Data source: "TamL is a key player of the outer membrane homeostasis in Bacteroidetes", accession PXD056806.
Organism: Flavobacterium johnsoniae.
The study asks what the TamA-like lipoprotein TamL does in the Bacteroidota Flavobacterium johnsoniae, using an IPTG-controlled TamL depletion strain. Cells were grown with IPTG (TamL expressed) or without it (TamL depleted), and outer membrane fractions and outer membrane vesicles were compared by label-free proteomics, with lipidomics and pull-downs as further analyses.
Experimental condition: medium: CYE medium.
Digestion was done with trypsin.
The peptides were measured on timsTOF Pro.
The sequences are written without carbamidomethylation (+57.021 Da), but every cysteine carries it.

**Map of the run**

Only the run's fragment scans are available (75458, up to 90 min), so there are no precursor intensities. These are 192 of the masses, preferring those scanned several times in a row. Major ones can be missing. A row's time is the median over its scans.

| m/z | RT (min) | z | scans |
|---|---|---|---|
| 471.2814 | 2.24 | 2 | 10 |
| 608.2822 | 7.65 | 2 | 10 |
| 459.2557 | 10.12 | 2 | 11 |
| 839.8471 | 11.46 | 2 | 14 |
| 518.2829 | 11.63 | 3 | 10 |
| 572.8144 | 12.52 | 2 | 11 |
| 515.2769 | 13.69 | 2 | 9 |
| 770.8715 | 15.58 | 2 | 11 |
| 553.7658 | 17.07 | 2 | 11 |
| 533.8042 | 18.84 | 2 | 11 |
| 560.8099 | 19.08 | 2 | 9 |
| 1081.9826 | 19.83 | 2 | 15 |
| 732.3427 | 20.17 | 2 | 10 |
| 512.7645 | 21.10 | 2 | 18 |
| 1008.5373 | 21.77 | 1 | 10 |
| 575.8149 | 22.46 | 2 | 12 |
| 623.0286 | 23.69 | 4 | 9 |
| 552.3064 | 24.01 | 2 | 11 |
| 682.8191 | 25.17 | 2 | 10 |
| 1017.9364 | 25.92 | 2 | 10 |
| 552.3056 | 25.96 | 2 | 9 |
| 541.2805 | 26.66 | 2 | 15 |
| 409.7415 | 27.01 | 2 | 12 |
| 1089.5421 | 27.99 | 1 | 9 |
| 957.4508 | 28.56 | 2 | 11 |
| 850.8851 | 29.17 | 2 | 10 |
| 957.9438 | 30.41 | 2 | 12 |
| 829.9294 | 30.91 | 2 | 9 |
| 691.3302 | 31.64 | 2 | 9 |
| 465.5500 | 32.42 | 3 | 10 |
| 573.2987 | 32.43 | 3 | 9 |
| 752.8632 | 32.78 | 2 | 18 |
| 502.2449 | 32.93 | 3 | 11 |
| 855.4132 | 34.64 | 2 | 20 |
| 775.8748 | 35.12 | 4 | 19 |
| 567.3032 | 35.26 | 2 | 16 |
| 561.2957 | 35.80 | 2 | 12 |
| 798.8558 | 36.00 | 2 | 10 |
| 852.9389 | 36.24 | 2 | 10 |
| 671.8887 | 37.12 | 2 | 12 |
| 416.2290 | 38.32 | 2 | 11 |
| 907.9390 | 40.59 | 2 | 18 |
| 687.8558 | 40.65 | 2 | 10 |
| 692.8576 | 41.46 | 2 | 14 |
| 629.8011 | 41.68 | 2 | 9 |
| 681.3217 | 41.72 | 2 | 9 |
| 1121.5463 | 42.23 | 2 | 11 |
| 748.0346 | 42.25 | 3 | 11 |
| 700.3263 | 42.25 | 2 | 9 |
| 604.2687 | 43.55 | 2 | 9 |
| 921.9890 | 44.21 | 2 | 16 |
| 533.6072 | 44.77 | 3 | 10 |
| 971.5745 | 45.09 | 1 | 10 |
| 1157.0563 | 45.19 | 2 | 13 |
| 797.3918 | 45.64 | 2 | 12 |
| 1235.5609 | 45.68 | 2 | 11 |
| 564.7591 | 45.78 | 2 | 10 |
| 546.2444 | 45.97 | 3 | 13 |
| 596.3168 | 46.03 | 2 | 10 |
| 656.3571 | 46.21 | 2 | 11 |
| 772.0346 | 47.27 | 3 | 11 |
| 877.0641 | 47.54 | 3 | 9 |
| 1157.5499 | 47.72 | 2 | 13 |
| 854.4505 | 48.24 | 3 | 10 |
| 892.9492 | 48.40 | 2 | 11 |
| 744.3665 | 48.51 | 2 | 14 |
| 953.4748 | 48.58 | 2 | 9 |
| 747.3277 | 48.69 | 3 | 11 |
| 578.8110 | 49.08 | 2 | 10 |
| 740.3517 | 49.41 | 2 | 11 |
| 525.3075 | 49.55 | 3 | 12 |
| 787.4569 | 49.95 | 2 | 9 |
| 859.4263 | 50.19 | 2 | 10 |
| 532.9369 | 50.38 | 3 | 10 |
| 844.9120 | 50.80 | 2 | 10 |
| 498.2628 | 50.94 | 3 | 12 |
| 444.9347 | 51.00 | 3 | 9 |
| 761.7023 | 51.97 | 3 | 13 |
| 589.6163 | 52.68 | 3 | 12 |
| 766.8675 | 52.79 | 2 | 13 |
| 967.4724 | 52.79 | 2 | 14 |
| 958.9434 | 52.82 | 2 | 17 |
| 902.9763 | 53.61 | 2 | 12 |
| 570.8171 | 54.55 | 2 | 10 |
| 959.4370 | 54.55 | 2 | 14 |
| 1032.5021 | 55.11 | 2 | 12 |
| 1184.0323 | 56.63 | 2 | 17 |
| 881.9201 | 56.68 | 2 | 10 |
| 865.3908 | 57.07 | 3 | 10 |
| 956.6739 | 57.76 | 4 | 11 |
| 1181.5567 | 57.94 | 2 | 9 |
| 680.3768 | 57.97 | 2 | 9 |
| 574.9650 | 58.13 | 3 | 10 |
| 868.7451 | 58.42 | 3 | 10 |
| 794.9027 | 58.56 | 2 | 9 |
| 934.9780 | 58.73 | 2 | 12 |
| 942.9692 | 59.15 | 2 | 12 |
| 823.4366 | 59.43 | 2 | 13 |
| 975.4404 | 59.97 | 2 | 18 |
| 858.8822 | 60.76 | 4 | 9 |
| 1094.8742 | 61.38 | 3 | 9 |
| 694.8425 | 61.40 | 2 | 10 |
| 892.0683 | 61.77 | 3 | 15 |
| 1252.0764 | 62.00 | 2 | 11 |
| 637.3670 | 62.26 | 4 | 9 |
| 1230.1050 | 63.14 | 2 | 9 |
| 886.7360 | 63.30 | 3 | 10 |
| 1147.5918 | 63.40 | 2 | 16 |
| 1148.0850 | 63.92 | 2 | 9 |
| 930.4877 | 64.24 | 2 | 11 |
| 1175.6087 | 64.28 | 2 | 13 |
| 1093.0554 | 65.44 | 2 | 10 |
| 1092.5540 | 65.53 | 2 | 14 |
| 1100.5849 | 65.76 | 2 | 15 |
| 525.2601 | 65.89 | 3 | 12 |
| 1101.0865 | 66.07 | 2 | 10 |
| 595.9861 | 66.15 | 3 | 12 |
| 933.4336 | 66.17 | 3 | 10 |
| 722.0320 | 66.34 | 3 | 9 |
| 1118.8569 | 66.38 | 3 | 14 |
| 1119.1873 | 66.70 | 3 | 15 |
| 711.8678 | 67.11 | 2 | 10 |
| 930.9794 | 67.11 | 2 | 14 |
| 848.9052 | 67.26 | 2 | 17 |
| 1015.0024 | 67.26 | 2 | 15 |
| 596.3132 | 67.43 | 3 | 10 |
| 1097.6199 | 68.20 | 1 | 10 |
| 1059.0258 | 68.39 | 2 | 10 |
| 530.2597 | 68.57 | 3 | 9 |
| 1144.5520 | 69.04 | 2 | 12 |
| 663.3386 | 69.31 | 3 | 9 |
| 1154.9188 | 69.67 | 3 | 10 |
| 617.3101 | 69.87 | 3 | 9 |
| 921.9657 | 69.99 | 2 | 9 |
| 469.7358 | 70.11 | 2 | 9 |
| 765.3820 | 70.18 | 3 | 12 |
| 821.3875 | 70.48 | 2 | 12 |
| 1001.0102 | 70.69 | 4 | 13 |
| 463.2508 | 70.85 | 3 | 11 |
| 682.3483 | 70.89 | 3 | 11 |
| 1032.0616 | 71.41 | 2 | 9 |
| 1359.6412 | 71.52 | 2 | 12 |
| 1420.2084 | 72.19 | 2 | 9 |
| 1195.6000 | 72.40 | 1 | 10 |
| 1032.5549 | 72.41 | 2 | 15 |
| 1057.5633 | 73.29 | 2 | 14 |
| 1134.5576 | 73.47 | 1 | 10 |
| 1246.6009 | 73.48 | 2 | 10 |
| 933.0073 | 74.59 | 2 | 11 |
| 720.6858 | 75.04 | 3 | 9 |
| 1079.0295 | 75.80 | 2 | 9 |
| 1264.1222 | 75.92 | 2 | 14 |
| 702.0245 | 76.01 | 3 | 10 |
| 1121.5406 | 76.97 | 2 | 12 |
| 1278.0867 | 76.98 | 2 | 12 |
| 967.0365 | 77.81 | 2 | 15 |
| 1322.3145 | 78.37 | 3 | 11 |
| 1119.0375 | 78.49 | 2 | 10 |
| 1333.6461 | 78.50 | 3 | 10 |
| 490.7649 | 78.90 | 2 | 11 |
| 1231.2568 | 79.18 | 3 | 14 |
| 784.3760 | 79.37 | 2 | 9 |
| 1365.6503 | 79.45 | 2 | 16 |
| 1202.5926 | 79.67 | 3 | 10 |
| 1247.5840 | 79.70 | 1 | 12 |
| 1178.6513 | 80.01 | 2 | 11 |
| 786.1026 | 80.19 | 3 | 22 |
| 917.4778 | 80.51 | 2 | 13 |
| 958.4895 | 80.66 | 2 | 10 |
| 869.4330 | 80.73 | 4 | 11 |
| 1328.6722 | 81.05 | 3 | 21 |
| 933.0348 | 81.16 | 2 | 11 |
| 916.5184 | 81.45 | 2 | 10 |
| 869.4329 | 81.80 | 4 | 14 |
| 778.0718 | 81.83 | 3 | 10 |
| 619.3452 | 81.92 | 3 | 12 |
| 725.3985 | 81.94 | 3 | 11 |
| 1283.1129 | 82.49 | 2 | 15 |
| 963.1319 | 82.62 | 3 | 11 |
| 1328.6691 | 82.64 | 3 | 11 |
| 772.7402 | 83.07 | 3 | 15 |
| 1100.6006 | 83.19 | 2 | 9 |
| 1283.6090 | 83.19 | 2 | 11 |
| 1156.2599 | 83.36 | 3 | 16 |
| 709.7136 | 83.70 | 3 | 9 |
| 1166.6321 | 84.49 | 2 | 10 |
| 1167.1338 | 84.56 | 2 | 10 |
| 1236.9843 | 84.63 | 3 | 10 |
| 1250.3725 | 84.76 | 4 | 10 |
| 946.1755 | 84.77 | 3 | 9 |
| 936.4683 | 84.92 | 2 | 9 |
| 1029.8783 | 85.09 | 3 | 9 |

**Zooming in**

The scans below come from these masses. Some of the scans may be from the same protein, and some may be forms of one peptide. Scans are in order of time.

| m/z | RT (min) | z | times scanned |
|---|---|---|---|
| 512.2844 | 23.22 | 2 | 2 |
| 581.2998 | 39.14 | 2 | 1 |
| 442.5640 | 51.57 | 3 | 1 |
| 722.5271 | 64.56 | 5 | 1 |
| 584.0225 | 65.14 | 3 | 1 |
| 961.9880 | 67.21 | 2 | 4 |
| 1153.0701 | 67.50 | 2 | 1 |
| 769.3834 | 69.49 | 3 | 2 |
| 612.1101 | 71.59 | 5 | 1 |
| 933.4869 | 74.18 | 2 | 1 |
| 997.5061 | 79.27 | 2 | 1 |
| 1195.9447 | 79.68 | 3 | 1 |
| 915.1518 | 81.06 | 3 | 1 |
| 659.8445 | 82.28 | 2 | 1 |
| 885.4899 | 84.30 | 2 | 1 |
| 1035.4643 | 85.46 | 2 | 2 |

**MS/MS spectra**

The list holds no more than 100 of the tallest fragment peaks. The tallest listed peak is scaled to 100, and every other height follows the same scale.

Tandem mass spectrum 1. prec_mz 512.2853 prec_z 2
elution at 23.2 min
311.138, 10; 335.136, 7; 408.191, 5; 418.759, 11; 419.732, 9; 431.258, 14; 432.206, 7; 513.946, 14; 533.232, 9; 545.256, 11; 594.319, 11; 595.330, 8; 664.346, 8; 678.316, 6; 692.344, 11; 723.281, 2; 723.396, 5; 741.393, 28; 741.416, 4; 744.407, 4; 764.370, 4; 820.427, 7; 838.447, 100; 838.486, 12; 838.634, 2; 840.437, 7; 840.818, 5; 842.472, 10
Best hit: GKPFYNGLK (confidence 99%)
From: peptidylprolyl isomerase (ppiB, Q8KRN2)
Fragment annotation:
* 311.138 = FY internal
* 335.136 = YNG internal
* 408.191 = PFY internal
* 419.732 = y7^2+
* 431.258 = y4
* 594.319 = y5
* 692.344 = PFYNGL internal
* 741.393 = y6
* 764.370 = b7
* 838.447 = y7

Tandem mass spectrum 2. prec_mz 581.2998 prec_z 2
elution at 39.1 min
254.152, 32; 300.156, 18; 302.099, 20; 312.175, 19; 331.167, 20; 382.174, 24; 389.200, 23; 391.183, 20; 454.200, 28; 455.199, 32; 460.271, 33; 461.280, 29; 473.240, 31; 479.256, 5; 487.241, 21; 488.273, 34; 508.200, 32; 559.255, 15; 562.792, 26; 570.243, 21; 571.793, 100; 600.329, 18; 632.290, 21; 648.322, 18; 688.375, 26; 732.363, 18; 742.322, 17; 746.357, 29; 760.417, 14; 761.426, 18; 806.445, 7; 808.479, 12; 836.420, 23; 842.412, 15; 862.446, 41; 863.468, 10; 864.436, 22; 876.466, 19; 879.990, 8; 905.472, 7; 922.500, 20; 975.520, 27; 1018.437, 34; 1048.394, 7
Best hit: ADLTLCVNQK (confidence 90%)
From: Alpha-glycosyltransferase-like protein Glycosyltransferase family 4 (Fjoh_0338, A5FN53)
Fragment annotation:
* 300.156 = b3
* 479.256 = y8-H2O^2+
* 488.273 = y4
* 648.322 = y5
* 862.446 = y7
* 975.520 = y8

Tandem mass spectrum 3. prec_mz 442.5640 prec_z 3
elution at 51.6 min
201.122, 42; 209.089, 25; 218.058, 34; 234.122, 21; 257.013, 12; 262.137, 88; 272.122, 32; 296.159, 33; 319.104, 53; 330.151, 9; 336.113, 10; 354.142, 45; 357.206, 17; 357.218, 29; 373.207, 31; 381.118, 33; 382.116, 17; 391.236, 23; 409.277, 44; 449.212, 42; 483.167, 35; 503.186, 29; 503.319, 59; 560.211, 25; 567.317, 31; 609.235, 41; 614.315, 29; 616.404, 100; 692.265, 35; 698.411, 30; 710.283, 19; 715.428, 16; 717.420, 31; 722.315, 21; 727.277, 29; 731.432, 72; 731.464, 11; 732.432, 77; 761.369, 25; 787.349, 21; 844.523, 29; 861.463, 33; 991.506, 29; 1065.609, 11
Best hit: TCGYIDILKDK (confidence 99%)
From: Alpha-glycosyltransferase-like protein Glycosyltransferase family 4 (Fjoh_0338, A5FN53)
Fragment annotation:
* 262.137 = y2
* 319.104 = b3
* 357.218 = y6-H2O^2+
* 373.207 = y3-NH3
* 503.319 = y4
* 616.404 = y5
* 710.283 = b6
* 731.432 = y6
* 844.523 = y7

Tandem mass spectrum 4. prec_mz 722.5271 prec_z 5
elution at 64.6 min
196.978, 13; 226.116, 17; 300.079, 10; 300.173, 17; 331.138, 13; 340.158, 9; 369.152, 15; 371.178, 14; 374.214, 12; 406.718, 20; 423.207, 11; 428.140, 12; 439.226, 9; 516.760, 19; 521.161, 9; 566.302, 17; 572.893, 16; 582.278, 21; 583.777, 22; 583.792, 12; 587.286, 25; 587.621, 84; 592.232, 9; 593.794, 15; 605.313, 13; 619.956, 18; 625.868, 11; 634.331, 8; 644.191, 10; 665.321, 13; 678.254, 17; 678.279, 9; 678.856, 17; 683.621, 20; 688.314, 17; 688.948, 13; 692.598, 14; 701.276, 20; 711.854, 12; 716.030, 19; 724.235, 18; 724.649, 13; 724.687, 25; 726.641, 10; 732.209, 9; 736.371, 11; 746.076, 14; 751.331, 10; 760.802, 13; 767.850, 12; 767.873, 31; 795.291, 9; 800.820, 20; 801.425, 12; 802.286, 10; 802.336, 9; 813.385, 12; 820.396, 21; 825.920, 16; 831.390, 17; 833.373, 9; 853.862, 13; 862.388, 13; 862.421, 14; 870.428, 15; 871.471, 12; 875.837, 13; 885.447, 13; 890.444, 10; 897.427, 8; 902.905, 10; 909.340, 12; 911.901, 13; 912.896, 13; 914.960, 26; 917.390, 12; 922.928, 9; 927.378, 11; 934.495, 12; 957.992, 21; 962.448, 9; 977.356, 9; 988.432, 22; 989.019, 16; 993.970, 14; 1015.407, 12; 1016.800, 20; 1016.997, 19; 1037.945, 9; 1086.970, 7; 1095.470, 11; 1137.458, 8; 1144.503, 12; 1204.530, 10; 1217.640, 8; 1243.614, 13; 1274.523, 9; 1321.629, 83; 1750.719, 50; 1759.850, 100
Best hit: WPYDYSNPNHDVDFVPQNVPM(ox)KEGEEVLHH (confidence 90%)
From: Cytochrome c oxidase subunit I (BKM63_09205, A0A1J7CNE1)
Fragment annotation:
* 587.286 = y15^3+
* 634.331 = y5
* 767.873 = y13^2+
* 802.336 = b13^2+
* 820.396 = y7
* 902.905 = parent^4+
* 909.340 = b7-NH3
* 1037.945 = b17^2+
* 1137.458 = b9
* 1144.503 = b19^2+
* 1274.523 = b10
* 1321.629 = y11
* 1750.719 = b14
* 1759.850 = y15

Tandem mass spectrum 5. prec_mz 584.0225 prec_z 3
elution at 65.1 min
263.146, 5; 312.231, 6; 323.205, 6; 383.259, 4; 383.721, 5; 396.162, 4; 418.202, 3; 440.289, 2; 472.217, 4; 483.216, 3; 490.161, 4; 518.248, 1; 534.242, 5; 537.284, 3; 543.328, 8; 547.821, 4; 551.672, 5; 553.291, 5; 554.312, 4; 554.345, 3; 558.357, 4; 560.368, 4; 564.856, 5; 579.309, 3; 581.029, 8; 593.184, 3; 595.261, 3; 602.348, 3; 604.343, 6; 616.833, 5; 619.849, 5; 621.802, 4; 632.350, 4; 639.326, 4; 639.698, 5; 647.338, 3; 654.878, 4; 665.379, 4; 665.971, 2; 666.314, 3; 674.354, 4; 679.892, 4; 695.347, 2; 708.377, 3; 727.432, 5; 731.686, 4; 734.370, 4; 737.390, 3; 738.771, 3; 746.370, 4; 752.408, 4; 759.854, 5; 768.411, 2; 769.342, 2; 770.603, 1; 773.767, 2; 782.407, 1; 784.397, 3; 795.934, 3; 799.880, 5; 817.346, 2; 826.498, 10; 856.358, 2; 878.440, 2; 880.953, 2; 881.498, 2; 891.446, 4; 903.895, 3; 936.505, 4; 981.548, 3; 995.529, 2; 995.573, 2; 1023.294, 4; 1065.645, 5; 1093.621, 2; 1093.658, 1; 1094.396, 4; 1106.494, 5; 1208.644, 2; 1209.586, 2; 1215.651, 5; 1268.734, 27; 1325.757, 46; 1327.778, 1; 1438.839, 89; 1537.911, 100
Best hit: VIVIGPRPSSSVLNLAK (confidence 90%)
From: Alpha-glycosyltransferase-like protein Glycosyltransferase family 4 (Fjoh_0338, A5FN53)
Fragment annotation:
* 312.231 = b3
* 440.289 = VLNL internal
* 558.357 = y5
* 727.432 = y7-NH3
* 1268.734 = y12
* 1325.757 = y13
* 1438.839 = y14
* 1537.911 = y15

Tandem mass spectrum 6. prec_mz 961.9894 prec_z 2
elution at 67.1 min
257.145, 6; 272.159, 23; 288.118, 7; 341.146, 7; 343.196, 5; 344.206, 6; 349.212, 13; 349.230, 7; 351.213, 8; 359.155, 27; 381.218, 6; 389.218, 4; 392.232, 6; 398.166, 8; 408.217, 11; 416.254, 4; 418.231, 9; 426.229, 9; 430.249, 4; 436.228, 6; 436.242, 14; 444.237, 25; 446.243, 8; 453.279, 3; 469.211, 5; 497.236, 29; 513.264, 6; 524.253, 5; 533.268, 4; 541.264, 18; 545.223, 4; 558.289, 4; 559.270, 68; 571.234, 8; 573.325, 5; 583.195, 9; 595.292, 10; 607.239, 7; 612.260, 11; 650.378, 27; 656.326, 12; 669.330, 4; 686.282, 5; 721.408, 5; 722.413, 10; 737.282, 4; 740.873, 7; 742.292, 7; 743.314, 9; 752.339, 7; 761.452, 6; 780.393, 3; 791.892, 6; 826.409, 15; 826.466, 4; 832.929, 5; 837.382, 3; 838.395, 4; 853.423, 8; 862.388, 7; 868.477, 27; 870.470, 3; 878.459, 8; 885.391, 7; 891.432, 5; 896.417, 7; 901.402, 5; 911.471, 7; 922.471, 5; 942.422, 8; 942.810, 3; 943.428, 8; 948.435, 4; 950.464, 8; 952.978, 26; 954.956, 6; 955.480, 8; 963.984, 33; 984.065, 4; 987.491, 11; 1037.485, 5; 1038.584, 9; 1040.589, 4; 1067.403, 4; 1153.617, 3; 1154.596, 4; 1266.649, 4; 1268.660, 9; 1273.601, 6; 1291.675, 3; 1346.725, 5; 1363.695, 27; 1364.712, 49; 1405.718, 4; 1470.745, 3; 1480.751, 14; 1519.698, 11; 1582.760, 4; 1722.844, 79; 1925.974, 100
Best hit: TVAATDPNDGIFATISTTK (confidence 99%)
From: peptidylprolyl isomerase (ppiB, Q8KRN2)
Fragment annotation:
* 272.159 = b3
* 288.118 = ATD internal
* 343.196 = b4
* 349.212 = y3
* 359.155 = AATD internal
* 389.218 = GIFA internal
* 418.231 = y4-H2O
* 426.229 = b5-H2O
* 436.242 = y4
* 444.237 = b5
* 497.236 = PNDGI internal
* 541.264 = b6-H2O
* 559.270 = b6
* 650.378 = y6
* 656.326 = b7
* 721.408 = y7
* 826.409 = y16^2+
* 853.423 = y17-NH3^2+
* 868.477 = y8
* 885.391 = b9
* 911.471 = y18^2+
* 942.422 = b10
* 943.428 = b10 isotope
* 952.978 = parent-H2O^2+
* 1037.485 = b11-H2O
* 1038.584 = y10
* 1153.617 = y11
* 1273.601 = b13
* 1364.712 = y13
* 1722.844 = y17

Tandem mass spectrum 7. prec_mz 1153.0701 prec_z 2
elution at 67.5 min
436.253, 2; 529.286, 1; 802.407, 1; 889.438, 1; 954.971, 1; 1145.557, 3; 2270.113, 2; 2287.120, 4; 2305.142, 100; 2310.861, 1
Best hit: GGVLAMANSGPATNGSQFFITHK (confidence 60%)
From: peptidylprolyl isomerase (ppiB, Q8KRN2), if the peptide is right
Fragment annotation:
* 529.286 = b6
* 2305.142 = parent

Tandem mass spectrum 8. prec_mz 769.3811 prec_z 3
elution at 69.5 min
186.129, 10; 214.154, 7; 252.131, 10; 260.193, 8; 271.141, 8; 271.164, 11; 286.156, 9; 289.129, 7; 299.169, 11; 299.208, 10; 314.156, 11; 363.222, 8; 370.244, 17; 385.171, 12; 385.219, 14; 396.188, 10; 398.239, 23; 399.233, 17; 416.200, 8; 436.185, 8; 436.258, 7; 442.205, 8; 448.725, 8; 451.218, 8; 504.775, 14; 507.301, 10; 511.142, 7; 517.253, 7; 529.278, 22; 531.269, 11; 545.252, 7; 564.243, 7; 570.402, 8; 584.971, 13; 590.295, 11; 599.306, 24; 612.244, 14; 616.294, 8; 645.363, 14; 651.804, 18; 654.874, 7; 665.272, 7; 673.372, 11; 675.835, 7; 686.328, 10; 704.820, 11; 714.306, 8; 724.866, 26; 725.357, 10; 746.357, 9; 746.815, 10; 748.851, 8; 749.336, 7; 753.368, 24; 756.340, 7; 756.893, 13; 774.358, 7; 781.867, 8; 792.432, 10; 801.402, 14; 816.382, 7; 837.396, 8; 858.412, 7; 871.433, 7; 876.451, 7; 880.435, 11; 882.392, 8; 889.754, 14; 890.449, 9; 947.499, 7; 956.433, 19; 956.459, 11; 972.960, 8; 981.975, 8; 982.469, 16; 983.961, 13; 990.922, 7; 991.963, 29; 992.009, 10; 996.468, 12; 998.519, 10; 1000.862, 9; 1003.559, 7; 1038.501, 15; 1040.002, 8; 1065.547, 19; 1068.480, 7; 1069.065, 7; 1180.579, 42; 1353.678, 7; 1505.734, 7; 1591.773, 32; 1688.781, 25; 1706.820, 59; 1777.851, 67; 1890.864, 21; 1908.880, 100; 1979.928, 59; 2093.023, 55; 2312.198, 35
Best hit: GGVLAMANSGPATNGSQ(deam)FFITHK (confidence 70%); GGVLAMANSGPATN(deam)GSQFFITHK (confidence 25%)
From: peptidylprolyl isomerase (ppiB, Q8KRN2)
Fragment annotation for the leading candidate:
* 370.244 = a5
* 385.219 = y3
* 398.239 = b5
* 529.278 = b6
* 590.295 = y10^2+
* 645.363 = y5
* 724.866 = y13^2+
* 753.368 = y14^2+
* 792.432 = y6
* 801.402 = b9
* 858.412 = b10
* 880.435 = y17-H2O^2+
* 1038.501 = y20-NH3^2+
* 1065.547 = y9
* 1505.734 = y14
* 1688.781 = y16-H2O
* 1706.820 = y16
* 1777.851 = y17
* 1890.864 = y18-H2O
* 1908.880 = y18
* 1979.928 = y19
* 2093.023 = y20

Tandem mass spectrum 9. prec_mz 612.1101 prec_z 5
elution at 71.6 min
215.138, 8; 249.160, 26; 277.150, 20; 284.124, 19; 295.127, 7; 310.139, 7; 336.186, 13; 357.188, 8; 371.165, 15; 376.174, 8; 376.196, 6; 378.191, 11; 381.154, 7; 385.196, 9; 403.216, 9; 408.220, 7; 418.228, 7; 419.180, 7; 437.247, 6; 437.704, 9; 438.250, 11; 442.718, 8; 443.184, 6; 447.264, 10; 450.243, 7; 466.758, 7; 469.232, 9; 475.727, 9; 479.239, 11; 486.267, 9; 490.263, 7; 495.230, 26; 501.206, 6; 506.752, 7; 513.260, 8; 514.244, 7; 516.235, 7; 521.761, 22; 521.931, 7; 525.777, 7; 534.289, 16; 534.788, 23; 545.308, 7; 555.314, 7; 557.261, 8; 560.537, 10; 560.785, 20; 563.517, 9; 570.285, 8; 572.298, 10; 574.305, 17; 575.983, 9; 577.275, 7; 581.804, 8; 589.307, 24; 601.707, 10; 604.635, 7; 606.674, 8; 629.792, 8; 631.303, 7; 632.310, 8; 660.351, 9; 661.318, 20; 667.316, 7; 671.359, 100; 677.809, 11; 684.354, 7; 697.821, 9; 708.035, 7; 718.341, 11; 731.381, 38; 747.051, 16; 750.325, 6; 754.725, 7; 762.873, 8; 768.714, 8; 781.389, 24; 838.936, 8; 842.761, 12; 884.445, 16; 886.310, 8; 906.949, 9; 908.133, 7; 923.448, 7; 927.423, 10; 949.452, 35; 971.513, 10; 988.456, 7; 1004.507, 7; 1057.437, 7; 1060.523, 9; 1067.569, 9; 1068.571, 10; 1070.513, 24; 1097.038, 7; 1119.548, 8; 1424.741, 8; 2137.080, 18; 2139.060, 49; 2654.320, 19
Best hit: STTLEWTTPVEHIHGNWPGEIPHVYR (confidence 90%)
From: Cytochrome c oxidase subunit I (BKM63_09205, A0A1J7CNE1)
Fragment annotation:
* 284.124 = PGE internal
* 336.186 = y5^2+
* 403.216 = b4
* 437.247 = y3
* 514.244 = b5-H2O
* 525.777 = y9-NH3^2+
* 534.289 = y9^2+
* 574.305 = y4
* 604.635 = y15^3+
* 671.359 = y5
* 684.354 = y11^2+
* 718.341 = b6
* 781.389 = y13^2+
* 1060.523 = y18-NH3^2+
* 1067.569 = y9
* 1068.571 = y9 isotope
* 1119.548 = y19^2+
* 2137.080 = y18
* 2654.320 = y22

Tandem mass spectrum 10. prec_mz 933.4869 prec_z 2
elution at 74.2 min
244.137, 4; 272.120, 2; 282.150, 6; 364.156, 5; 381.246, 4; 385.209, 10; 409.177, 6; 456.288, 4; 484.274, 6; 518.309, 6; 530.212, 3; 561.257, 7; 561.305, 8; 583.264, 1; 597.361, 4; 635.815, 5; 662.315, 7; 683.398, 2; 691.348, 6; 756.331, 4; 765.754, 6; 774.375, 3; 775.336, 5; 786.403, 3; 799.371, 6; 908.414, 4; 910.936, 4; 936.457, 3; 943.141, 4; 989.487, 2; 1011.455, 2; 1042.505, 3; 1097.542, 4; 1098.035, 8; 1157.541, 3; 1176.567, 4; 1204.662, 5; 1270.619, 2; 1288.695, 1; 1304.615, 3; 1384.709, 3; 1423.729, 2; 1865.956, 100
Best hit: DGVIVLIDEIHTPDSSR (confidence 90%)
From: Phosphoribosylaminoimidazole-succinocarboxamide synthase (purC, A0A1J7CH74)
Fragment annotation:
* 244.137 = y2-H2O
* 272.120 = b3
* 385.209 = b4
* 484.274 = b5
* 561.257 = y5
* 597.361 = b6
* 662.315 = y6
* 799.371 = y7
* 1204.662 = b11
* 1865.956 = parent

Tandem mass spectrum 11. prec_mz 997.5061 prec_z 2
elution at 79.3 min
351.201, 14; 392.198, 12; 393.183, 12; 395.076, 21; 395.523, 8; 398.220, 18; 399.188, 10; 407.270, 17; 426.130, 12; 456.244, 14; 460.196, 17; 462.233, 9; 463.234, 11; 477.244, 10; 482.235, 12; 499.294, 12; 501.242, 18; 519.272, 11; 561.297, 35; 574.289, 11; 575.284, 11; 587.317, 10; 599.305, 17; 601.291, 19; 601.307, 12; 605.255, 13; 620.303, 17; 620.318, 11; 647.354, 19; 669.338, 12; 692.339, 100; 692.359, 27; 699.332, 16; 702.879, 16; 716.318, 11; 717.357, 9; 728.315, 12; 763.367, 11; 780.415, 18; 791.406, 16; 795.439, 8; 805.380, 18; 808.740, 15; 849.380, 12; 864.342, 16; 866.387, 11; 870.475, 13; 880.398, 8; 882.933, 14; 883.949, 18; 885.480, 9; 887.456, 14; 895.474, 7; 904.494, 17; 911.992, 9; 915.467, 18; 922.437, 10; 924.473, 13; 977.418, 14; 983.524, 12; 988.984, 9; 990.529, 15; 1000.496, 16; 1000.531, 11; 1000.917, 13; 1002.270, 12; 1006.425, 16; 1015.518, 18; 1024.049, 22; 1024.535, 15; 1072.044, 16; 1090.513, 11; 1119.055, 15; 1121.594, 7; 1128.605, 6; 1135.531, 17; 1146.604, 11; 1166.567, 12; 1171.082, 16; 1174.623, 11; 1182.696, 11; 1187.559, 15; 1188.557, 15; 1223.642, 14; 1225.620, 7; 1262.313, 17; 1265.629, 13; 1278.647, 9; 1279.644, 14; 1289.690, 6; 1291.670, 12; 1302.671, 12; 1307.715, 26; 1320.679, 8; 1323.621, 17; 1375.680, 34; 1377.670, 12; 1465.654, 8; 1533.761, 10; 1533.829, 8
Best hit: EVYNINDELLVMVATDR (confidence 90%)
From: Phosphoribosylaminoimidazole-succinocarboxamide synthase (purC, A0A1J7CH74)
Fragment annotation:
* 462.233 = y4
* 561.297 = y5
* 601.291 = b5-H2O
* 692.339 = y6
* 716.318 = b6-NH3
* 791.406 = y7
* 887.456 = y8-NH3
* 904.494 = y8
* 924.473 = y16-NH3^2+
* 977.418 = b8
* 988.984 = parent-NH3^2+
* 1000.531 = y9-NH3
* 1090.513 = b9
* 1128.605 = y10-H2O
* 1146.604 = y10
* 1302.671 = b11
* 1375.680 = y12

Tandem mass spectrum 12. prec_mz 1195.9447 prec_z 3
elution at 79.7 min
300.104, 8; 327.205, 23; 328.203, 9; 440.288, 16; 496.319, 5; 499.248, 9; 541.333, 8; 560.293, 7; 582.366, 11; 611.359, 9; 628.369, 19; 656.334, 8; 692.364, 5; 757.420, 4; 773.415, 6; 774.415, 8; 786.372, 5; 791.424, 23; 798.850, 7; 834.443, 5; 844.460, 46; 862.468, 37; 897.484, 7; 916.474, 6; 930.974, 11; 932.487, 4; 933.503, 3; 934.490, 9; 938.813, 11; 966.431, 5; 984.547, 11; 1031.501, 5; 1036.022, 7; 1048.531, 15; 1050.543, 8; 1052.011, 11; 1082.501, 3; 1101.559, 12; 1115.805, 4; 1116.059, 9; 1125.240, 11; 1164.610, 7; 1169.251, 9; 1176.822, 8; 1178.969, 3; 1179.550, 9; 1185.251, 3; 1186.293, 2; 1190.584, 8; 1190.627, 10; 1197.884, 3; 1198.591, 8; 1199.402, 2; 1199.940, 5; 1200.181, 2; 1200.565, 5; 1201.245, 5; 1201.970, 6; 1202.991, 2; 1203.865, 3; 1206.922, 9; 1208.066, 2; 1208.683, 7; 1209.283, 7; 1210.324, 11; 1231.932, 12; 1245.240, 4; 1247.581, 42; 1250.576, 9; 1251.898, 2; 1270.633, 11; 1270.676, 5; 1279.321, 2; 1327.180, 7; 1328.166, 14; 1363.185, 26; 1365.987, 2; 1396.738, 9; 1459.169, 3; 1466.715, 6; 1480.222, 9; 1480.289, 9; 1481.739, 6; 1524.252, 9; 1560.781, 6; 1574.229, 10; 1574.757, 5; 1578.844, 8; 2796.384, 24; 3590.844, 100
Best hit: VNILTSYAADPIVGAETNTHFIVENDPLIMAEK (confidence 90%)
From: Alpha-glycosyltransferase-like protein Glycosyltransferase family 4 (Fjoh_0338, A5FN53)
Fragment annotation:
* 327.205 = b3
* 440.288 = b4
* 541.333 = b5
* 628.369 = b6
* 773.415 = b7-H2O
* 774.415 = b7-NH3
* 791.424 = b7
* 844.460 = b8-H2O
* 862.468 = b8
* 916.474 = y8
* 933.503 = b9
* 1031.501 = b10-NH3
* 1048.531 = b10
* 1164.610 = b22^2+
* 1327.180 = y24^2+
* 1396.738 = b14-H2O

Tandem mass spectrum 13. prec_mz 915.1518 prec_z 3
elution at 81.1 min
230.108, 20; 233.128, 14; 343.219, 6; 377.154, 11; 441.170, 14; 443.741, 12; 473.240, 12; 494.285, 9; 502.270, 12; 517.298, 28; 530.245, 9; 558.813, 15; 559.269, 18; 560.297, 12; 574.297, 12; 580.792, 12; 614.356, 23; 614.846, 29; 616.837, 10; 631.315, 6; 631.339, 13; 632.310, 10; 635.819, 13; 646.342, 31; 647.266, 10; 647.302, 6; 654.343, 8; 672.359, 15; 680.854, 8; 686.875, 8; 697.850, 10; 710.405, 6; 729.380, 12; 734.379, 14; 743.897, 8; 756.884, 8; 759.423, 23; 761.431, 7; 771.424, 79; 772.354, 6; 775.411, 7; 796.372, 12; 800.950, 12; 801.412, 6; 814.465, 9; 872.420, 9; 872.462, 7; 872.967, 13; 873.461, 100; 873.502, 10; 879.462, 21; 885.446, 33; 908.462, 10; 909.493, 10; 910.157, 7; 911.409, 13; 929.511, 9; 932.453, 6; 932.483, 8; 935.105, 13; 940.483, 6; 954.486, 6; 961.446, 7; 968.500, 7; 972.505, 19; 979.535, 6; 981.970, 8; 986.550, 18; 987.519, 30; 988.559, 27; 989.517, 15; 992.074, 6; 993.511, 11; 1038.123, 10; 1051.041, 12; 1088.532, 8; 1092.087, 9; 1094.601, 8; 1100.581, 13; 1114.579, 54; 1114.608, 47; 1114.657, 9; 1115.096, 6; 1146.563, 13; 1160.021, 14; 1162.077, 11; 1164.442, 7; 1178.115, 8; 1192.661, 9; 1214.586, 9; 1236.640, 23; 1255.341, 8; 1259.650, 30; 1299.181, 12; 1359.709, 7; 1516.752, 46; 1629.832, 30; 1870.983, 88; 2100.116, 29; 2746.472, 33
Best hit: IKDDSLVDPYIQELQLNLEQIEK (confidence 99%)
From: Glutamine--fructose-6-phosphate aminotransferase [isomerizing] (glmS, A0A1M5R4V5)
Fragment annotation:
* 517.298 = y4
* 559.269 = b5
* 614.356 = y10^2+
* 646.342 = y5
* 654.343 = b6-H2O
* 672.359 = b6
* 734.379 = y12-NH3^2+
* 759.423 = y6
* 771.424 = b7
* 872.462 = y14-NH3^2+
* 872.967 = y14-NH3^2+ isotope
* 873.461 = y7
* 879.462 = b15^2+
* 929.511 = y15^2+
* 986.550 = y8
* 1114.608 = y9
* 1146.563 = b10
* 1178.115 = b20^2+
* 1259.650 = b11
* 1299.181 = b22^2+
* 1516.752 = b13
* 1629.832 = b14
* 1870.983 = b16

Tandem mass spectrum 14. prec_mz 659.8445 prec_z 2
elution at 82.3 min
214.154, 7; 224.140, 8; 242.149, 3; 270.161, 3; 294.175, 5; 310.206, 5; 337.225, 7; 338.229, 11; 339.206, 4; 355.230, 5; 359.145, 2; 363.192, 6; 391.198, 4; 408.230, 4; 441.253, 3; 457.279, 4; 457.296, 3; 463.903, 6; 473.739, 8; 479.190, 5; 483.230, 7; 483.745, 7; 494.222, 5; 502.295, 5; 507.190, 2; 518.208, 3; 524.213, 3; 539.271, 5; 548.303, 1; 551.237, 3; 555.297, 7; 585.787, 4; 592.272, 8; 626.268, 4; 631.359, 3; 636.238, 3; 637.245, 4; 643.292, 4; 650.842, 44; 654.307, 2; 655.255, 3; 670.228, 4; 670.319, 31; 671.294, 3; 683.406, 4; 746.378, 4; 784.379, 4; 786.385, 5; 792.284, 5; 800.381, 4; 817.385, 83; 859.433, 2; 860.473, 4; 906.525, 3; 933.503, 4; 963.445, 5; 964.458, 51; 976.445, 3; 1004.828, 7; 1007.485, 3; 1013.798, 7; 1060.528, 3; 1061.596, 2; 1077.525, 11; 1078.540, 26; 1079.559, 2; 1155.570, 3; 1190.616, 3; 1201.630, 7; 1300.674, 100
Best hit: QLLFFDNFFK (confidence 99%)
From: S-formylglutathione hydrolase FrmB (SAMN05444388_102370, A0A1M5J3D3)
Fragment annotation:
* 214.154 = a2
* 224.140 = b2-H2O
* 242.149 = b2
* 294.175 = y2
* 337.225 = b3-H2O
* 355.230 = b3
* 408.230 = LFF internal
* 441.253 = y3
* 502.295 = b4
* 524.213 = FFDN internal
* 539.271 = y8^2+
* 555.297 = y4
* 631.359 = b5-H2O
* 650.842 = parent-H2O^2+
* 670.319 = y5
* 746.378 = b6-H2O
* 817.385 = y6
* 964.458 = y7
* 1007.485 = b8-H2O
* 1060.528 = y8-NH3
* 1077.525 = y8
* 1155.570 = b9-NH3
* 1190.616 = y9

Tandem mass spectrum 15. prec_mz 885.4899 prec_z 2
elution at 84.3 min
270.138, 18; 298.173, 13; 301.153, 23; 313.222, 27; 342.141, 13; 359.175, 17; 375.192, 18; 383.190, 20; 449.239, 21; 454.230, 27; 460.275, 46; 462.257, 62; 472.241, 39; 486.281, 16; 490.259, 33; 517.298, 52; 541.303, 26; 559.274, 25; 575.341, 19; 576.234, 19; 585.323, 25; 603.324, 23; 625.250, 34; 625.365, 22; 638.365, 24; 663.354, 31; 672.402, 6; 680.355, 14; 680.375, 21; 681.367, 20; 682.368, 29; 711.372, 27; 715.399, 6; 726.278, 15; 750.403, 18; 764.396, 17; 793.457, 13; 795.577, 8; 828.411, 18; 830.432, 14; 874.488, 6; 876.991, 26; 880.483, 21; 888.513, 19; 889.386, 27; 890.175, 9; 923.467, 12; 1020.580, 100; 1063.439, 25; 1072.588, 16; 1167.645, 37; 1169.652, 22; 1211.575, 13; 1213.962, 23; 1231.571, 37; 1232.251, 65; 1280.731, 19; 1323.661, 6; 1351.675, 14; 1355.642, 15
Best hit: TTSSLIFNLIYGIEAK (confidence 90%)
From: Alpha-glycosyltransferase-like protein Glycosyltransferase family 4 (Fjoh_0338, A5FN53)
Fragment annotation:
* 460.275 = y4
* 462.257 = a5
* 472.241 = b5-H2O
* 490.259 = b5
* 517.298 = y5
* 575.341 = a6
* 585.323 = b6-H2O
* 603.324 = b6
* 680.355 = y6
* 750.403 = b7
* 793.457 = y7
* 876.991 = parent-NH3^2+
* 888.513 = y8-H2O
* 1020.580 = y9
* 1072.588 = b10-H2O
* 1167.645 = y10
* 1280.731 = y11

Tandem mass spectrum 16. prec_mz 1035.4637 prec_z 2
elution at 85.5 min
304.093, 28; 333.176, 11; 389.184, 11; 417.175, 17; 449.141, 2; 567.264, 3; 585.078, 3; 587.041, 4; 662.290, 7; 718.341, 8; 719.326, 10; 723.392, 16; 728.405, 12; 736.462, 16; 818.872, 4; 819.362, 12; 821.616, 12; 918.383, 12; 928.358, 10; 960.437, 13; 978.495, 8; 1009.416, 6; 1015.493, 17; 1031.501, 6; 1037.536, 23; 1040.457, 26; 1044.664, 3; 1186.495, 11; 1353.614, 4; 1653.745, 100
Best hit: DGMIPGFIEALDMMTDGEK (confidence 90%)
From: peptidylprolyl isomerase (ppiB, Q8KRN2)
Fragment annotation:
* 304.093 = b3
* 333.176 = y3
* 389.184 = a4
* 417.175 = b4
* 662.290 = y6-H2O
* 818.872 = y15-NH3^2+
* 960.437 = b9
* 1031.501 = b10
* 1653.745 = y15

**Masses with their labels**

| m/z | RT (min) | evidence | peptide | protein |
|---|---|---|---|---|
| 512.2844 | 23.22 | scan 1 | GKPFYNGLK | ppiB |
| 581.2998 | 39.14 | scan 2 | ADLTLCVNQK | Alpha-glycosyltransferase-like protein Glycosyltransferase family 4 (A5FN53) |
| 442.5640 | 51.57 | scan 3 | TCGYIDILKDK | Alpha-glycosyltransferase-like protein Glycosyltransferase family 4 (A5FN53) |
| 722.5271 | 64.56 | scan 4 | WPYDYSNPNHDVDFVPQNVPM(ox)KEGEEVLHH | Cytochrome c oxidase subunit I (A0A1J7CNE1) |
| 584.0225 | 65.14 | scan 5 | VIVIGPRPSSSVLNLAK | Alpha-glycosyltransferase-like protein Glycosyltransferase family 4 (A5FN53) |
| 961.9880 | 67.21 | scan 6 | TVAATDPNDGIFATISTTK | ppiB |
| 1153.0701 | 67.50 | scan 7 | GGVLAMANSGPATNGSQFFITHK (uncertain) | ppiB, if the peptide is right |
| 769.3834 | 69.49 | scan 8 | GGVLAMANSGPATNGSQ(deam)FFITHK (site uncertain) | ppiB |
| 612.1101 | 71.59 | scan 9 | STTLEWTTPVEHIHGNWPGEIPHVYR | Cytochrome c oxidase subunit I (A0A1J7CNE1) |
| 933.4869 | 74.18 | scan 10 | DGVIVLIDEIHTPDSSR | purC |
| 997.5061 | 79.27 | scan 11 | EVYNINDELLVMVATDR | purC |
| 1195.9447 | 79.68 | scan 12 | VNILTSYAADPIVGAETNTHFIVENDPLIMAEK | Alpha-glycosyltransferase-like protein Glycosyltransferase family 4 (A5FN53) |
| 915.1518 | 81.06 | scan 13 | IKDDSLVDPYIQELQLNLEQIEK | glmS |
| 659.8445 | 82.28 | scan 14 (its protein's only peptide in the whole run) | QLLFFDNFFK | S-formylglutathione hydrolase FrmB (A0A1M5J3D3) (rests on one peptide) |
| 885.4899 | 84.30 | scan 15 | TTSSLIFNLIYGIEAK | Alpha-glycosyltransferase-like protein Glycosyltransferase family 4 (A5FN53) |
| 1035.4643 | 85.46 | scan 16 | DGMIPGFIEALDMMTDGEK | ppiB |

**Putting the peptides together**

- Scans 1, 6, 8 and 16: 4 peptides of peptidylprolyl isomerase (ppiB, Q8KRN2). These scans cover residues 32-50, 86-94, 134-156 and 315-333 of its 372 residues. Scan 7 may belong here too.
- Scans 2, 3, 5, 12 and 15: 5 peptides of Alpha-glycosyltransferase-like protein Glycosyltransferase family 4 (Fjoh_0338, A5FN53). These scans cover residues 117-127, 147-162, 175-184, 252-268 and 315-347 of its 392 residues.
- Scans 4 and 9: 2 peptides of Cytochrome c oxidase subunit I (BKM63_09205, A0A1J7CNE1). These scans cover residues 545-600 of its 600 residues.
- Scans 10 and 11: 2 peptides of Phosphoribosylaminoimidazole-succinocarboxamide synthase (purC, A0A1J7CH74). These scans cover residues 25-41 and 209-225 of its 317 residues.